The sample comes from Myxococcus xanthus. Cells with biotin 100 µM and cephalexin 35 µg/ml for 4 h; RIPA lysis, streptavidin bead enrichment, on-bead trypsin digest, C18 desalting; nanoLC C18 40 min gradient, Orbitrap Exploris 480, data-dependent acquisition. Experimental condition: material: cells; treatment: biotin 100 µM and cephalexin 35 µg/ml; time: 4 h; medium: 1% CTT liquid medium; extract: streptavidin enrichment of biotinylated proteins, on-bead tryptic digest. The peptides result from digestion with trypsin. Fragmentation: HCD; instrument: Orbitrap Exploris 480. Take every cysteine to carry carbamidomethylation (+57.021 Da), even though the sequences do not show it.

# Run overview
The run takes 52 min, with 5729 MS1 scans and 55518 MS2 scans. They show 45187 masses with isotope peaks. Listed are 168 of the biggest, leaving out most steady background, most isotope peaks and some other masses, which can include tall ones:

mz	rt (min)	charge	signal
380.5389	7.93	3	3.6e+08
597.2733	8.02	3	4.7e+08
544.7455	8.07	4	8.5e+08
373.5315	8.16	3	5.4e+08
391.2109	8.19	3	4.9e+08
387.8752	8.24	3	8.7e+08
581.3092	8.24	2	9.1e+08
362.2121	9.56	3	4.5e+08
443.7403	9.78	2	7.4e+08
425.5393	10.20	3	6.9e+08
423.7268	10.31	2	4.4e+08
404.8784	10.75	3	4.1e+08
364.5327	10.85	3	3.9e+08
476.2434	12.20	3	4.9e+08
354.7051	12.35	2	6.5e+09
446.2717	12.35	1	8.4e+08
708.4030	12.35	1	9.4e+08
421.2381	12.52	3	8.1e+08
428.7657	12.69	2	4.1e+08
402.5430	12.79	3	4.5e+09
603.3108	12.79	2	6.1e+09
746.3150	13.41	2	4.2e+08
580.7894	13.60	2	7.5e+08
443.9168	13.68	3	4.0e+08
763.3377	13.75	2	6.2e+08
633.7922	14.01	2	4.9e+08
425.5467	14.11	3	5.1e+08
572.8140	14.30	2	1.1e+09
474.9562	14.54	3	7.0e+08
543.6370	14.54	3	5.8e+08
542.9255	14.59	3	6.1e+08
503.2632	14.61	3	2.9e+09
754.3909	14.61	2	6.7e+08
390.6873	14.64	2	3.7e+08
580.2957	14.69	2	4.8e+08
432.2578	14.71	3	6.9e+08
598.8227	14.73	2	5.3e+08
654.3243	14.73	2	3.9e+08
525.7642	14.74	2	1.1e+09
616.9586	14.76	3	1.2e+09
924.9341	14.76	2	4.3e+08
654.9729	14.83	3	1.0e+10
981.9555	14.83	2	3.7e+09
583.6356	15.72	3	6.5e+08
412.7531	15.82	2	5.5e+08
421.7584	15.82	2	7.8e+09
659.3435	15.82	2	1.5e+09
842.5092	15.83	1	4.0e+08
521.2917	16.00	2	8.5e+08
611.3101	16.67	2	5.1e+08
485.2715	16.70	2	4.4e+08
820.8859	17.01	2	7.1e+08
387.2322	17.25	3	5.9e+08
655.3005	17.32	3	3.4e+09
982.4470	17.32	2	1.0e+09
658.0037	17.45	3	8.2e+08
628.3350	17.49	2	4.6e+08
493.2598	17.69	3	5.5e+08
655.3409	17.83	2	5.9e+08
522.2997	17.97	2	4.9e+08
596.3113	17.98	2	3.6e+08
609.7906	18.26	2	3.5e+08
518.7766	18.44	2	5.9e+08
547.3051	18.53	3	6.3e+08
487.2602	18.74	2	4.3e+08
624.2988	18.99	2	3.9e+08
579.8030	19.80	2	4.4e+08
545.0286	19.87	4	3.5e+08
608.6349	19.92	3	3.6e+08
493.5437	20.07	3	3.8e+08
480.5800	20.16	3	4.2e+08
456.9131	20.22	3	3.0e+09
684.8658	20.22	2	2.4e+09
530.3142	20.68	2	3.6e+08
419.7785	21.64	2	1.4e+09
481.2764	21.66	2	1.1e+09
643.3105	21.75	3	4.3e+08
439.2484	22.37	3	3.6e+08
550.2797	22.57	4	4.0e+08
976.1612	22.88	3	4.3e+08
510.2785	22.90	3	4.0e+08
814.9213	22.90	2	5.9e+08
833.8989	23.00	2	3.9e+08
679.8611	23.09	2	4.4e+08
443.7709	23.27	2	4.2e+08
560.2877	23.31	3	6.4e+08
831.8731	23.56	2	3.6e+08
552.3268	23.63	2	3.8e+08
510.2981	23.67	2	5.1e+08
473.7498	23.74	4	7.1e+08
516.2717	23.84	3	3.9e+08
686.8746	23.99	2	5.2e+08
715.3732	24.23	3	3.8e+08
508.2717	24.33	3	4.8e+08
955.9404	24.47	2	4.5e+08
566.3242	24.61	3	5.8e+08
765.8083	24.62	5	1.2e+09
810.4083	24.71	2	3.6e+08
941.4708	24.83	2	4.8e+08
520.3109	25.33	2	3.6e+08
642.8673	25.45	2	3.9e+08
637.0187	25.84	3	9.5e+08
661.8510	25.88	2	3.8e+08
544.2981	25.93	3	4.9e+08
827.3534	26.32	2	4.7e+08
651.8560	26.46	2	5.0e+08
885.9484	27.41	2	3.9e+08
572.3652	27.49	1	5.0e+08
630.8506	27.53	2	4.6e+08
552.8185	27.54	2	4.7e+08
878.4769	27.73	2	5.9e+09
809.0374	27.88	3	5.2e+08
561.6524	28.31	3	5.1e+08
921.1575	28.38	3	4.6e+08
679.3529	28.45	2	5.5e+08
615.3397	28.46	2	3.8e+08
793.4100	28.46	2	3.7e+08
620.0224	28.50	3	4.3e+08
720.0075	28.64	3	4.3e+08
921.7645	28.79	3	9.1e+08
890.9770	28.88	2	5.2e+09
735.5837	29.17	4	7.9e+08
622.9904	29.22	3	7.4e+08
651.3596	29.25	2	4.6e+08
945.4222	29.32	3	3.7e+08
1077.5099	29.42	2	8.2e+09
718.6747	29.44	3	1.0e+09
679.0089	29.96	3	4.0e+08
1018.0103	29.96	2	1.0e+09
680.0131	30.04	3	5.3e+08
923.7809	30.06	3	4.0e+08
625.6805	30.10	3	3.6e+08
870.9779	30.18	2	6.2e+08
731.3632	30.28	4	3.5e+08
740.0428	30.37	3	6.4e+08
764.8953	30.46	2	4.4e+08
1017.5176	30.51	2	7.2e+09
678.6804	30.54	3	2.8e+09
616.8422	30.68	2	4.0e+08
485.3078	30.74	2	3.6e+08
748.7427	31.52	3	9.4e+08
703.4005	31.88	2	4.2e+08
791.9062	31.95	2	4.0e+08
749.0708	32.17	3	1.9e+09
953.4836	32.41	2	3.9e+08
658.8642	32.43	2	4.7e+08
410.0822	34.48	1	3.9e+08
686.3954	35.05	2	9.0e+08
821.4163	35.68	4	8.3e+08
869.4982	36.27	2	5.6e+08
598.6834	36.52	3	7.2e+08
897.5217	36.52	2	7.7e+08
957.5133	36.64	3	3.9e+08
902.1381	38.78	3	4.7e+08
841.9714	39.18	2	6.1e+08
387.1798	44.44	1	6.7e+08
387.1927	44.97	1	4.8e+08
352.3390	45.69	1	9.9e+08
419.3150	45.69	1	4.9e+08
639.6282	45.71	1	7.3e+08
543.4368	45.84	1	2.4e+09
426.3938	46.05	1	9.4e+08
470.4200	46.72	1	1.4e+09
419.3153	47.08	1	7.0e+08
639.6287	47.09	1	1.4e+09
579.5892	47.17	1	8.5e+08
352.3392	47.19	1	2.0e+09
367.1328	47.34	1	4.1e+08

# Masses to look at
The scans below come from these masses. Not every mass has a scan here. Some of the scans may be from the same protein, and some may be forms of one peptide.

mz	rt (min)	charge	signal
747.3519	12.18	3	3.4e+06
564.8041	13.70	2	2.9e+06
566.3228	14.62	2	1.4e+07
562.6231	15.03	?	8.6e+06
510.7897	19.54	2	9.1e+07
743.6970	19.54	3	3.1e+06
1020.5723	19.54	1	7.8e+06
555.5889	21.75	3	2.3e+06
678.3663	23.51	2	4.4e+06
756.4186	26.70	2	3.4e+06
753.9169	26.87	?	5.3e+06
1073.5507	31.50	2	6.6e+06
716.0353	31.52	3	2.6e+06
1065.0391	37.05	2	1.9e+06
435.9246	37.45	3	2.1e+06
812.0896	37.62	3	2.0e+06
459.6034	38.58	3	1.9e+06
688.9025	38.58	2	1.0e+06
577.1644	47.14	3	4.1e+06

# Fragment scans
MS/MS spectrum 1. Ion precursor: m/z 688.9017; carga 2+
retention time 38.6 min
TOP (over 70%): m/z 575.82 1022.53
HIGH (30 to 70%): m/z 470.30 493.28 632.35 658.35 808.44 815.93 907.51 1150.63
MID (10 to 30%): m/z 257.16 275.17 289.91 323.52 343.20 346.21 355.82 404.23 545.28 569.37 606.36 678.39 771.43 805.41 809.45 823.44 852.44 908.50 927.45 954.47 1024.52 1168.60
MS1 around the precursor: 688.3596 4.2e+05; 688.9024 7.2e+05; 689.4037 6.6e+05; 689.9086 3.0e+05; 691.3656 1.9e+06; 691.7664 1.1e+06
Suggested sequence: LLKDVMAIFAGKA, 99%
Protein: fructose-bisphosphate aldolase (MXAN_3743, Q1D5Z8)
Interpreted peaks:
- 257.16: y3-H2O
- 275.17: y3
- 343.20: internal-KDV
- 346.21: y4
- 404.23: internal-FAGK
- 470.30: b4
- 493.28: y5
- 569.37: b5
- 575.82: y11^2
- 606.36: y6
- 632.35: y12^2
- 771.43: b7
- 808.44: y8
- 907.51: y9
- 1022.53: y10
- 1150.63: y11

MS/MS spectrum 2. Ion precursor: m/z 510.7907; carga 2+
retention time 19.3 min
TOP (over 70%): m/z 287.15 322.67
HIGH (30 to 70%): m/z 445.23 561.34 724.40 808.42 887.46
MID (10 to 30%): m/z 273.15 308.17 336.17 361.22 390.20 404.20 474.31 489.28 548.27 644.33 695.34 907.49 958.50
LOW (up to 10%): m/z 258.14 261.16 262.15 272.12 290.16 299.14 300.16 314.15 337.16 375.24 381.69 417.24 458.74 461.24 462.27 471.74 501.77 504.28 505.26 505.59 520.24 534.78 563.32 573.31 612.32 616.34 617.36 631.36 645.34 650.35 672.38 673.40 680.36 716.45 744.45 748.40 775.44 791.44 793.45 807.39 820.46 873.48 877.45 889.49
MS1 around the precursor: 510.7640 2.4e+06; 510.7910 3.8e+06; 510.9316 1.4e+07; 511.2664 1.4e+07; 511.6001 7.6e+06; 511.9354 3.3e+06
Suggested sequence: IVIFSGGEAK, 90%
Protein: fructose-bisphosphate aldolase (MXAN_3743, Q1D5Z8)
Interpreted peaks:
- 548.27: y6
- 617.36: b6
- 695.34: y7
- 808.42: y8
- 907.49: y9
Probable second peptide in the scan: HVAHQAYYSLVSR, charge 3, m/z 510.93; its peaks: y2 262.15, b3 308.17, y3 361.22, b4 445.23, y5 561.34, b6 644.33, y6 724.40, b7 807.39, y7 887.46, y8 958.50

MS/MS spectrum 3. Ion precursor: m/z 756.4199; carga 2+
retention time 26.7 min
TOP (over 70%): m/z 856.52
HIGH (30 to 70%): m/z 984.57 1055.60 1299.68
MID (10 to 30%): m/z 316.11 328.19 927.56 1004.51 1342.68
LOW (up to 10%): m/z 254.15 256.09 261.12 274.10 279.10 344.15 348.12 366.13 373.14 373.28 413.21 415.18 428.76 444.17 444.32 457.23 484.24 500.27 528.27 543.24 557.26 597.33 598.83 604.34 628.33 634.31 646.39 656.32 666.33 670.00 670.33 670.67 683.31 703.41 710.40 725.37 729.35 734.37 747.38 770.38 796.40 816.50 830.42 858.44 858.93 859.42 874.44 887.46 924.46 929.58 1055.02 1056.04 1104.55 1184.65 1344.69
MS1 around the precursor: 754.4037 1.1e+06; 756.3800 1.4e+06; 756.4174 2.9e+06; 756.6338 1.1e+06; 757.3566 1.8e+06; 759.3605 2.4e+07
Suggested sequence: LVDEAGAPLSDALLK, 99%
Protein: Lipoprotein (MXAN_5297, Q1D1M5)
Interpreted peaks:
- 256.09: internal-SDA-H2O
- 274.10: internal-SDA
- 316.11: internal-DEA
- 328.19: b3
- 344.15: internal-VDE
- 373.14: internal-DEAG
- 373.28: y3
- 413.21: internal-PLSD
- 415.18: internal-VDEA
- 428.76: y8^2
- 444.32: y4
- 457.23: b4
- 484.24: internal-PLSDA
- 500.27: a5
- 528.27: b5
- 597.33: internal-PLSDAL
- 628.33: a7
- 656.32: b7
- 856.52: y8
- 984.57: y10
- 1055.60: y11
- 1184.65: y12
- 1299.68: y13

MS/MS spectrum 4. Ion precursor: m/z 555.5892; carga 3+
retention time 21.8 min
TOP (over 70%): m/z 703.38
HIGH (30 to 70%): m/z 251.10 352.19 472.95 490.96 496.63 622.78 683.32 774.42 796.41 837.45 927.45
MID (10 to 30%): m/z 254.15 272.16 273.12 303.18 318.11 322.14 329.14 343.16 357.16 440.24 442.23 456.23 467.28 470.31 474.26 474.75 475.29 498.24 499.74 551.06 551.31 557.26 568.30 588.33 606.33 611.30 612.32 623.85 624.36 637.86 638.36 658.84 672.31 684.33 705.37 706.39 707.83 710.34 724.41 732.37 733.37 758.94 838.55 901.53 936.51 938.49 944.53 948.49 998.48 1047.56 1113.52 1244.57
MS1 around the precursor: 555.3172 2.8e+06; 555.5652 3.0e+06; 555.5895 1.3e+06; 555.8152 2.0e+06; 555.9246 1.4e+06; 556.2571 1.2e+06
Suggested sequence: SYAVMDAMIDQHQR, 99%
Protein: Fatty oxidation complex, alpha subunit (fadJ, Q1CWX2)
Interpreted peaks:
- 251.10: b2
- 303.18: y2
- 318.11: internal-MDA
- 322.14: b3
- 440.24: y3
- 499.74: y8^2
- 557.26: y9^2
- 568.30: y4
- 622.78: y10^2
- 672.31: y11^2
- 683.32: y5
- 707.83: y12^2
- 796.41: y6
- 927.45: y7
- 998.48: y8
- 1113.52: y9

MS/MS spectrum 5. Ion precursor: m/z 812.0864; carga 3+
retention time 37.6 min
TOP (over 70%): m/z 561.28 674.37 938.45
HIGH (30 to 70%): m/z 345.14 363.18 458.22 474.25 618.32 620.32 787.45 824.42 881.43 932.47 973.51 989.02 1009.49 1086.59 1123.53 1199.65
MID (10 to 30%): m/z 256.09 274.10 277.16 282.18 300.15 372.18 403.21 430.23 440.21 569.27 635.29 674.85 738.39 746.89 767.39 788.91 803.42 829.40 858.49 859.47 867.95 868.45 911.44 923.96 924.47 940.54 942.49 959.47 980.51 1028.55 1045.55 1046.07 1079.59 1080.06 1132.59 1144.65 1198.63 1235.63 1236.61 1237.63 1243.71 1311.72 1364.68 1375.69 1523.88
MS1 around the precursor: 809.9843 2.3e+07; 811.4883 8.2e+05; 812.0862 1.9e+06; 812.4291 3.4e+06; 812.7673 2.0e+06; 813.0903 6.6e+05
Suggested sequence: GTDALLEEIKQINAGGGFGSIMGR, 99%
Protein: fructose-bisphosphate aldolase (MXAN_3743, Q1D5Z8)
Interpreted peaks:
- 256.09: b3-H2O
- 274.10: b3
- 300.15: internal-DAL
- 345.14: b4
- 363.18: y3
- 372.18: internal-LEE
- 430.23: a5
- 440.21: b5-H2O
- 458.22: b5
- 620.32: y6
- 746.89: y15^2
- 767.39: y7
- 803.42: y16^2
- 824.42: y8
- 829.40: b8
- 867.95: y17^2
- 868.45: y17^2 iso1
- 881.43: y9
- 923.96: y18-NH3^2
- 924.47: b9-H2O
- 932.47: y18^2
- 938.45: y10
- 942.49: b9
- 980.51: y19-NH3^2
- 989.02: y19^2
- 1009.49: y11
- 1045.55: y20^2
- 1123.53: y12
- 1198.63: b11
- 1236.61: y13
- 1311.72: b12
- 1364.68: y14

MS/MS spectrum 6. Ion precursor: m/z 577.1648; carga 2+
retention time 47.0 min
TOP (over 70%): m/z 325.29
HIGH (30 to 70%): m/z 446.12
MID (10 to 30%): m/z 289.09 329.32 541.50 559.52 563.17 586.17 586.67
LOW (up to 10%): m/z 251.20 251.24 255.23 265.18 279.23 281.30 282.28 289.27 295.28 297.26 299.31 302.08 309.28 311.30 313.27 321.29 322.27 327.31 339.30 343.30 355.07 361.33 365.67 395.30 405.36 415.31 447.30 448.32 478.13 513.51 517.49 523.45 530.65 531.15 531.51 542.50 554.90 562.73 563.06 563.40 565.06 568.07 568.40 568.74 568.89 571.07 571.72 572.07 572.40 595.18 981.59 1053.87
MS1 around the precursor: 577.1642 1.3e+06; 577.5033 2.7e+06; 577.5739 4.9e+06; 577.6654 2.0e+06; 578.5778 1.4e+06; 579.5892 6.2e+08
Suggested sequence: no reliable match

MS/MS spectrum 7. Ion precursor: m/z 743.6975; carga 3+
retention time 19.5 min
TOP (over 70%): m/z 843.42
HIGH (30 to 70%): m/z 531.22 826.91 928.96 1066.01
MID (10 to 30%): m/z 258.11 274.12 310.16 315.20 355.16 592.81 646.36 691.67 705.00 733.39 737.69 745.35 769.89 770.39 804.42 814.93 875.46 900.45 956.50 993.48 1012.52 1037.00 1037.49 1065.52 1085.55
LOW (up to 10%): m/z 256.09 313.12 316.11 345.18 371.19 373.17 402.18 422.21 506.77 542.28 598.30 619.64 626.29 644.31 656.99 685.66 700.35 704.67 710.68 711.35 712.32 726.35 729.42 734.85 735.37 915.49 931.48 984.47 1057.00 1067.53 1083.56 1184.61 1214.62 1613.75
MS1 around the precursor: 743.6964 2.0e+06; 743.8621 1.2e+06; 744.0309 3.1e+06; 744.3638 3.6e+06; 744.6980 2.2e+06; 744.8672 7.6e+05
Suggested sequence: VGSEGFNK[Biotin]TAHAASPYAAPK, 90%
Protein: non-specific serine/threonine protein kinase (pkn1, Q1D3L4)
Interpreted peaks:
- 315.20: y3
- 345.18: a4
- 355.16: b4-H2O
- 373.17: b4
- 506.77: y10^2
- 542.28: y11^2
- 592.81: y12^2
- 646.36: y6
- 710.68: y19^3
- 733.39: y7
- 737.69: prec-H2O^3
- 769.89: y13^2
- 770.39: y13^2 iso1
- 804.42: y8
- 826.91: y14^2
- 875.46: y9
- 900.45: y15^2
- 928.96: y16^2
- 1012.52: y10
- 1037.00: y18^2
- 1037.49: y18^2 iso1
- 1057.00: y19-NH3^2
- 1065.52: y19^2
- 1083.56: y11
- 1184.61: y12

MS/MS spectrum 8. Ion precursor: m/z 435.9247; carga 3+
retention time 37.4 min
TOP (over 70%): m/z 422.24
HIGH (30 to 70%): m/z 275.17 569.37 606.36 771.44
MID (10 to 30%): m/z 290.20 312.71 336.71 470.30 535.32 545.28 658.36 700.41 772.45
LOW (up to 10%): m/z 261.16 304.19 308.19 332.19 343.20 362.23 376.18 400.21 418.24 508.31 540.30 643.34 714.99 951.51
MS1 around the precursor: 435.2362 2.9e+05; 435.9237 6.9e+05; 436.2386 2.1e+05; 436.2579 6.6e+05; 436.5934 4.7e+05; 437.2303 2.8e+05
Compared with scan 1, the neutral mass is about 71.04 Da lighter. Recurring here: that scan's b4, b5 and b7. Shifted by that mass, divided by the ion's charge: scan 1's y4 to 275.17 (y3 here), y5 to 422.24 (y4 here), y6 to 535.32 (y5 here), y10 to 951.51 (y9 here), y11^2 to 540.30 (y10^2 here).
Suggested sequence: LLKDVMAIFAGK, 99%
Protein: fructose-bisphosphate aldolase (MXAN_3743, Q1D5Z8)
Interpreted peaks:
- 261.16: internal-IF
- 275.17: y3
- 343.20: internal-KDV
- 422.24: y4
- 470.30: b4
- 535.32: y5
- 540.30: y10^2
- 569.37: b5
- 606.36: y6
- 700.41: b6
- 771.44: b7
- 951.51: y9

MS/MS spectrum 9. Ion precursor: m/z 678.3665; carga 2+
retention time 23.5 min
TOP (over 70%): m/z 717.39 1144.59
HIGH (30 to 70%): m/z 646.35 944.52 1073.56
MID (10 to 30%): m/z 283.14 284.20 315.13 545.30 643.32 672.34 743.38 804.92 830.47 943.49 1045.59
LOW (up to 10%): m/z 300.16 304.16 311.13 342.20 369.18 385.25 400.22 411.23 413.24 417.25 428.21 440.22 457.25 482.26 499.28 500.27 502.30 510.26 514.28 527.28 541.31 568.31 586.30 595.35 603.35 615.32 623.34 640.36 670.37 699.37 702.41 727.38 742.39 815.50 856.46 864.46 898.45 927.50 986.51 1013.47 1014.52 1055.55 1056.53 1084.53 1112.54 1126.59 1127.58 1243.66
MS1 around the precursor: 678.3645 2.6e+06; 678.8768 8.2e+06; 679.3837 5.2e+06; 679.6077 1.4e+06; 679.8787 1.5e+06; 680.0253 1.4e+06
Suggested sequence: YFTELVTGQVAK, 90%
Protein: Fatty oxidation complex, alpha subunit (fadJ, Q1CWX2)
Interpreted peaks:
- 283.14: a2
- 311.13: b2
- 502.30: y5
- 603.35: y6
- 702.41: y7
- 815.50: y8
- 1045.59: y10

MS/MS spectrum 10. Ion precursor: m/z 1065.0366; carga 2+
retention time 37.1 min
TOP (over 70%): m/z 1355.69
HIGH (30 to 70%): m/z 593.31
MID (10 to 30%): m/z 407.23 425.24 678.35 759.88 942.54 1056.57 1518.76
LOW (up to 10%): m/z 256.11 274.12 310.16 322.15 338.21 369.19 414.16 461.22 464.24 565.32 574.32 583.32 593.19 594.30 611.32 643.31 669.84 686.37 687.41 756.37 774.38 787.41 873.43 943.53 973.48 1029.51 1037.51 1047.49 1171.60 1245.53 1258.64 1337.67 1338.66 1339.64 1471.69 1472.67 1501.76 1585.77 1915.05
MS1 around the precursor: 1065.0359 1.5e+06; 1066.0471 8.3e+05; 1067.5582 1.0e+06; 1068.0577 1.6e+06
Suggested sequence: [Gln->pyro-Glu]-QILSWYPSDNPGTLTNLAR, 99%
Protein: fructose-bisphosphate aldolase (MXAN_3743, Q1D5Z8)
Interpreted peaks:
- 256.11: internal-SW-H2O
- 274.12: internal-SW
- 338.21: b3
- 407.23: b4-H2O
- 414.16: internal-PSDN
- 425.24: b4
- 574.32: y5
- 583.32: a5
- 593.31: b5-H2O
- 594.30: b5-NH3
- 611.32: b5
- 669.84: y13-NH3^2
- 678.35: y13^2
- 687.41: y6
- 756.37: b6-H2O
- 759.88: y14^2
- 774.38: b6
- 942.54: y9
- 1056.57: y10
- 1171.60: y11
- 1258.64: y12
- 1337.67: y13-H2O
- 1338.66: y13-NH3
- 1355.69: y13
- 1501.76: y14-NH3
- 1518.76: y14

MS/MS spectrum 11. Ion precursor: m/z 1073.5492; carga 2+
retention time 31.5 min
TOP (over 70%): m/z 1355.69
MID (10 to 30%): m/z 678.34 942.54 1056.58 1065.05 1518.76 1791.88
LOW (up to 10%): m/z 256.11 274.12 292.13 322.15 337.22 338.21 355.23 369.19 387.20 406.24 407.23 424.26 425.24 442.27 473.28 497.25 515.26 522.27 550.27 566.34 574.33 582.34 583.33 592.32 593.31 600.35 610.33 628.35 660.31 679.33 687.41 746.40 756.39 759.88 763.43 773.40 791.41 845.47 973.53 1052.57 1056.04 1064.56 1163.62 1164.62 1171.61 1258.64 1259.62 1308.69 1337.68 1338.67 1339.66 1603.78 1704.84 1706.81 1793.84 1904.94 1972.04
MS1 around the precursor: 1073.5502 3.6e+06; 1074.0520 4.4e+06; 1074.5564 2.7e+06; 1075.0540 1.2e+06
Against scan 10, the neutral mass is about 17.03 Da heavier. Shared peaks include scan 10's y9, y10, y11, y12, y13, y13^2, y14 and y14^2. Moved by the same mass: that scan's b3 to 355.23, b4 to 442.27, b5 to 628.35, b6 to 791.41.
Suggested sequence: QILSWYPSDNPGTLTNLAR, 99%
Protein: fructose-bisphosphate aldolase (MXAN_3743, Q1D5Z8)
Interpreted peaks:
- 256.11: internal-SW-H2O
- 274.12: internal-SW
- 337.22: b3-H2O
- 338.21: b3-NH3
- 355.23: b3
- 369.19: internal-LSW-H2O
- 387.20: internal-LSW
- 424.26: b4-H2O
- 425.24: b4-NH3
- 442.27: b4
- 473.28: y4
- 550.27: internal-LSWY
- 574.33: y5
- 600.35: a5
- 610.33: b5-H2O
- 628.35: b5
- 678.34: y13^2
- 687.41: y6
- 759.88: y14^2
- 773.40: b6-H2O
- 791.41: b6
- 845.47: y8
- 942.54: y9
- 1056.58: y10
- 1064.56: prec-H2O^2
- 1065.05: prec-NH3^2
- 1171.61: y11
- 1258.64: y12
- 1337.68: y13-H2O
- 1338.67: y13-NH3
- 1355.69: y13
- 1518.76: y14
- 1704.84: y15
- 1791.88: y16
- 1904.94: y17

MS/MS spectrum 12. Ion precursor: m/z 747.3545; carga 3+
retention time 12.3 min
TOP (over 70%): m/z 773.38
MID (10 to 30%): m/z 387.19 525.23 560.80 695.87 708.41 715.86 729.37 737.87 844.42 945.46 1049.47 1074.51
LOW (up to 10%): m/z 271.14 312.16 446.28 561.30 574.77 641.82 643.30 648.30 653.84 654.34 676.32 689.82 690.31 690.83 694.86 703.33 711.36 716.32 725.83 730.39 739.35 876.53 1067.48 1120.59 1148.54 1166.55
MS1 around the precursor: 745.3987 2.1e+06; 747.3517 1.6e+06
Suggested sequence: EAGASPHATSGTVETAPDDVATR, 90%
Protein: non-specific serine/threonine protein kinase (pkn1, Q1D3L4)
Interpreted peaks:
- 387.19: y7^2
- 446.28: y4
- 525.23: b12-H2O^2
- 561.30: y5
- 574.77: b13-H2O^2
- 648.30: b14^2
- 676.32: y6
- 689.82: b15-H2O^2
- 703.33: b8-H2O
- 773.38: y7
- 844.42: y8
- 945.46: y9
- 1049.47: b12-H2O
- 1067.48: b12
- 1074.51: y10
- 1148.54: b13-H2O
- 1166.55: b13

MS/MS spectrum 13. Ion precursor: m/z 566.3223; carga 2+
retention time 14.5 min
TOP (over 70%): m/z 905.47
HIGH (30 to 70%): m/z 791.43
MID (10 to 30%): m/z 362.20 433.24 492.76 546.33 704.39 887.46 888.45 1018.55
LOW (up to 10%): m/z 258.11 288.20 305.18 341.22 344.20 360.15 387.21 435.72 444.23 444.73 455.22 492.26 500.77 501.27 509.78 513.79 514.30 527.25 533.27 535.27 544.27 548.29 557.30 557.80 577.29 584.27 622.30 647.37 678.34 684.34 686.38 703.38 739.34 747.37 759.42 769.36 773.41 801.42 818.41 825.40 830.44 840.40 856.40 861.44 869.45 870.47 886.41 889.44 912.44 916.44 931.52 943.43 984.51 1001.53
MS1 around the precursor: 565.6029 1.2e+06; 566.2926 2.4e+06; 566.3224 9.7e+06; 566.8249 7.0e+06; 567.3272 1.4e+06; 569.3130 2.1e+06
Suggested sequence: LLNSGTLAGTGK, 99%
Protein: fructose-bisphosphate aldolase (MXAN_3743, Q1D5Z8)
Interpreted peaks:
- 305.18: y3
- 341.22: b3
- 344.20: y4-H2O
- 360.15: internal-NSGT
- 362.20: y4
- 387.21: y9-H2O^2
- 433.24: y5
- 444.23: y10-H2O^2
- 444.73: y10-NH3^2
- 500.77: y11-H2O^2
- 501.27: y11-H2O^2 iso1
- 509.78: y11^2
- 546.33: y6
- 647.37: y7
- 686.38: y8-H2O
- 704.39: y8
- 773.41: y9-H2O
- 791.43: y9
- 887.46: y10-H2O
- 888.45: y10-NH3
- 905.47: y10
- 1001.53: y11-NH3
- 1018.55: y11
Probable second peptide in the scan: STSSFSCLSR, charge 2, m/z 566.26; its peaks: y4 535.27, y5 622.30, y6 769.36, y7 856.40, y8 943.43

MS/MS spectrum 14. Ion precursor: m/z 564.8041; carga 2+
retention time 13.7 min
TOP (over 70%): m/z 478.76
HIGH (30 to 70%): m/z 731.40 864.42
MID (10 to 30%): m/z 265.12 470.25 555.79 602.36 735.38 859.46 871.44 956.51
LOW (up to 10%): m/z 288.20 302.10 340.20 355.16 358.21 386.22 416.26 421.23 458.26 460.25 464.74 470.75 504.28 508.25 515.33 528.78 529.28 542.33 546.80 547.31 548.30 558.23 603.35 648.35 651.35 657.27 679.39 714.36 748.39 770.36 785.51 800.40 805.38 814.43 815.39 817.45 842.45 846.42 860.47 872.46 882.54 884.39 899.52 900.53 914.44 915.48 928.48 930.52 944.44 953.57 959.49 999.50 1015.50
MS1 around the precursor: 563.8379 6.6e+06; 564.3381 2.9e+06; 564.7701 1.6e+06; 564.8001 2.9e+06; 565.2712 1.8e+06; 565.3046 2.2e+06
Suggested sequence: ATPQESVGALR, 99%
Protein: Lipoprotein (MXAN_5297, Q1D1M5)
Interpreted peaks:
- 288.20: y2
- 355.16: internal-PQE
- 416.26: y4
- 421.23: y8-H2O^2
- 470.25: y9-NH3^2
- 478.76: y9^2
- 515.33: y5
- 529.28: y10^2
- 555.79: prec-H2O^2
- 602.36: y6
- 714.36: y7-NH3
- 731.40: y7
- 770.36: b8
- 842.45: y8-NH3
- 859.46: y8
- 956.51: y9

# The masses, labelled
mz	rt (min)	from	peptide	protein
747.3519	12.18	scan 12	EAGASPHATSGTVETAPDDVATR	pkn1
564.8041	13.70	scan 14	ATPQESVGALR	Lipoprotein (Q1D1M5)
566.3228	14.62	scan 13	LLNSGTLAGTGK	fructose-bisphosphate aldolase (Q1D5Z8)
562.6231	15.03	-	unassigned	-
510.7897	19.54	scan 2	IVIFSGGEAK	fructose-bisphosphate aldolase (Q1D5Z8)
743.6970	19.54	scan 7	VGSEGFNK[Biotin]TAHAASPYAAPK	pkn1
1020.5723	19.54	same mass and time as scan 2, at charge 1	IVIFSGGEAK	fructose-bisphosphate aldolase (Q1D5Z8)
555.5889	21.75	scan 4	SYAVMDAMIDQHQR	fadJ
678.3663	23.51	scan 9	YFTELVTGQVAK	fadJ
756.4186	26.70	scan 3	LVDEAGAPLSDALLK	Lipoprotein (Q1D1M5)
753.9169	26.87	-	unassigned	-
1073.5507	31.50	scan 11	QILSWYPSDNPGTLTNLAR	fructose-bisphosphate aldolase (Q1D5Z8)
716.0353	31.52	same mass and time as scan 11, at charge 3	QILSWYPSDNPGTLTNLAR	fructose-bisphosphate aldolase (Q1D5Z8)
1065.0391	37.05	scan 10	[Gln->pyro-Glu]-QILSWYPSDNPGTLTNLAR	fructose-bisphosphate aldolase (Q1D5Z8)
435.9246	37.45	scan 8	LLKDVMAIFAGK	fructose-bisphosphate aldolase (Q1D5Z8)
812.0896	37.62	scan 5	GTDALLEEIKQINAGGGFGSIMGR	fructose-bisphosphate aldolase (Q1D5Z8)
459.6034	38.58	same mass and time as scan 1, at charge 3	LLKDVMAIFAGKA	fructose-bisphosphate aldolase (Q1D5Z8)
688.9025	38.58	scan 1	LLKDVMAIFAGKA	fructose-bisphosphate aldolase (Q1D5Z8)
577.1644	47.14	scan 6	unassigned	-

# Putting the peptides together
- Scans 1, 2, 5, 8, 10, 11 and 13: 6 peptides of fructose-bisphosphate aldolase (MXAN_3743, Q1D5Z8). These scans cover residues 26-56, 266-299 and 312-324 of its 324 residues.
- Scans 3 and 14: 2 peptides of Lipoprotein (MXAN_5297, Q1D1M5). These scans cover residues 22-36 and 323-333 of its 343 residues.
- Scans 4 and 9: 2 peptides of Fatty oxidation complex, alpha subunit (fadJ, Q1CWX2). These scans cover residues 281-292 and 578-591 of its 725 residues.
- Scans 7 and 12: 2 peptides of non-specific serine/threonine protein kinase (pkn1, Q1D3L4). These scans cover residues 346-365 and 423-445 of its 552 residues.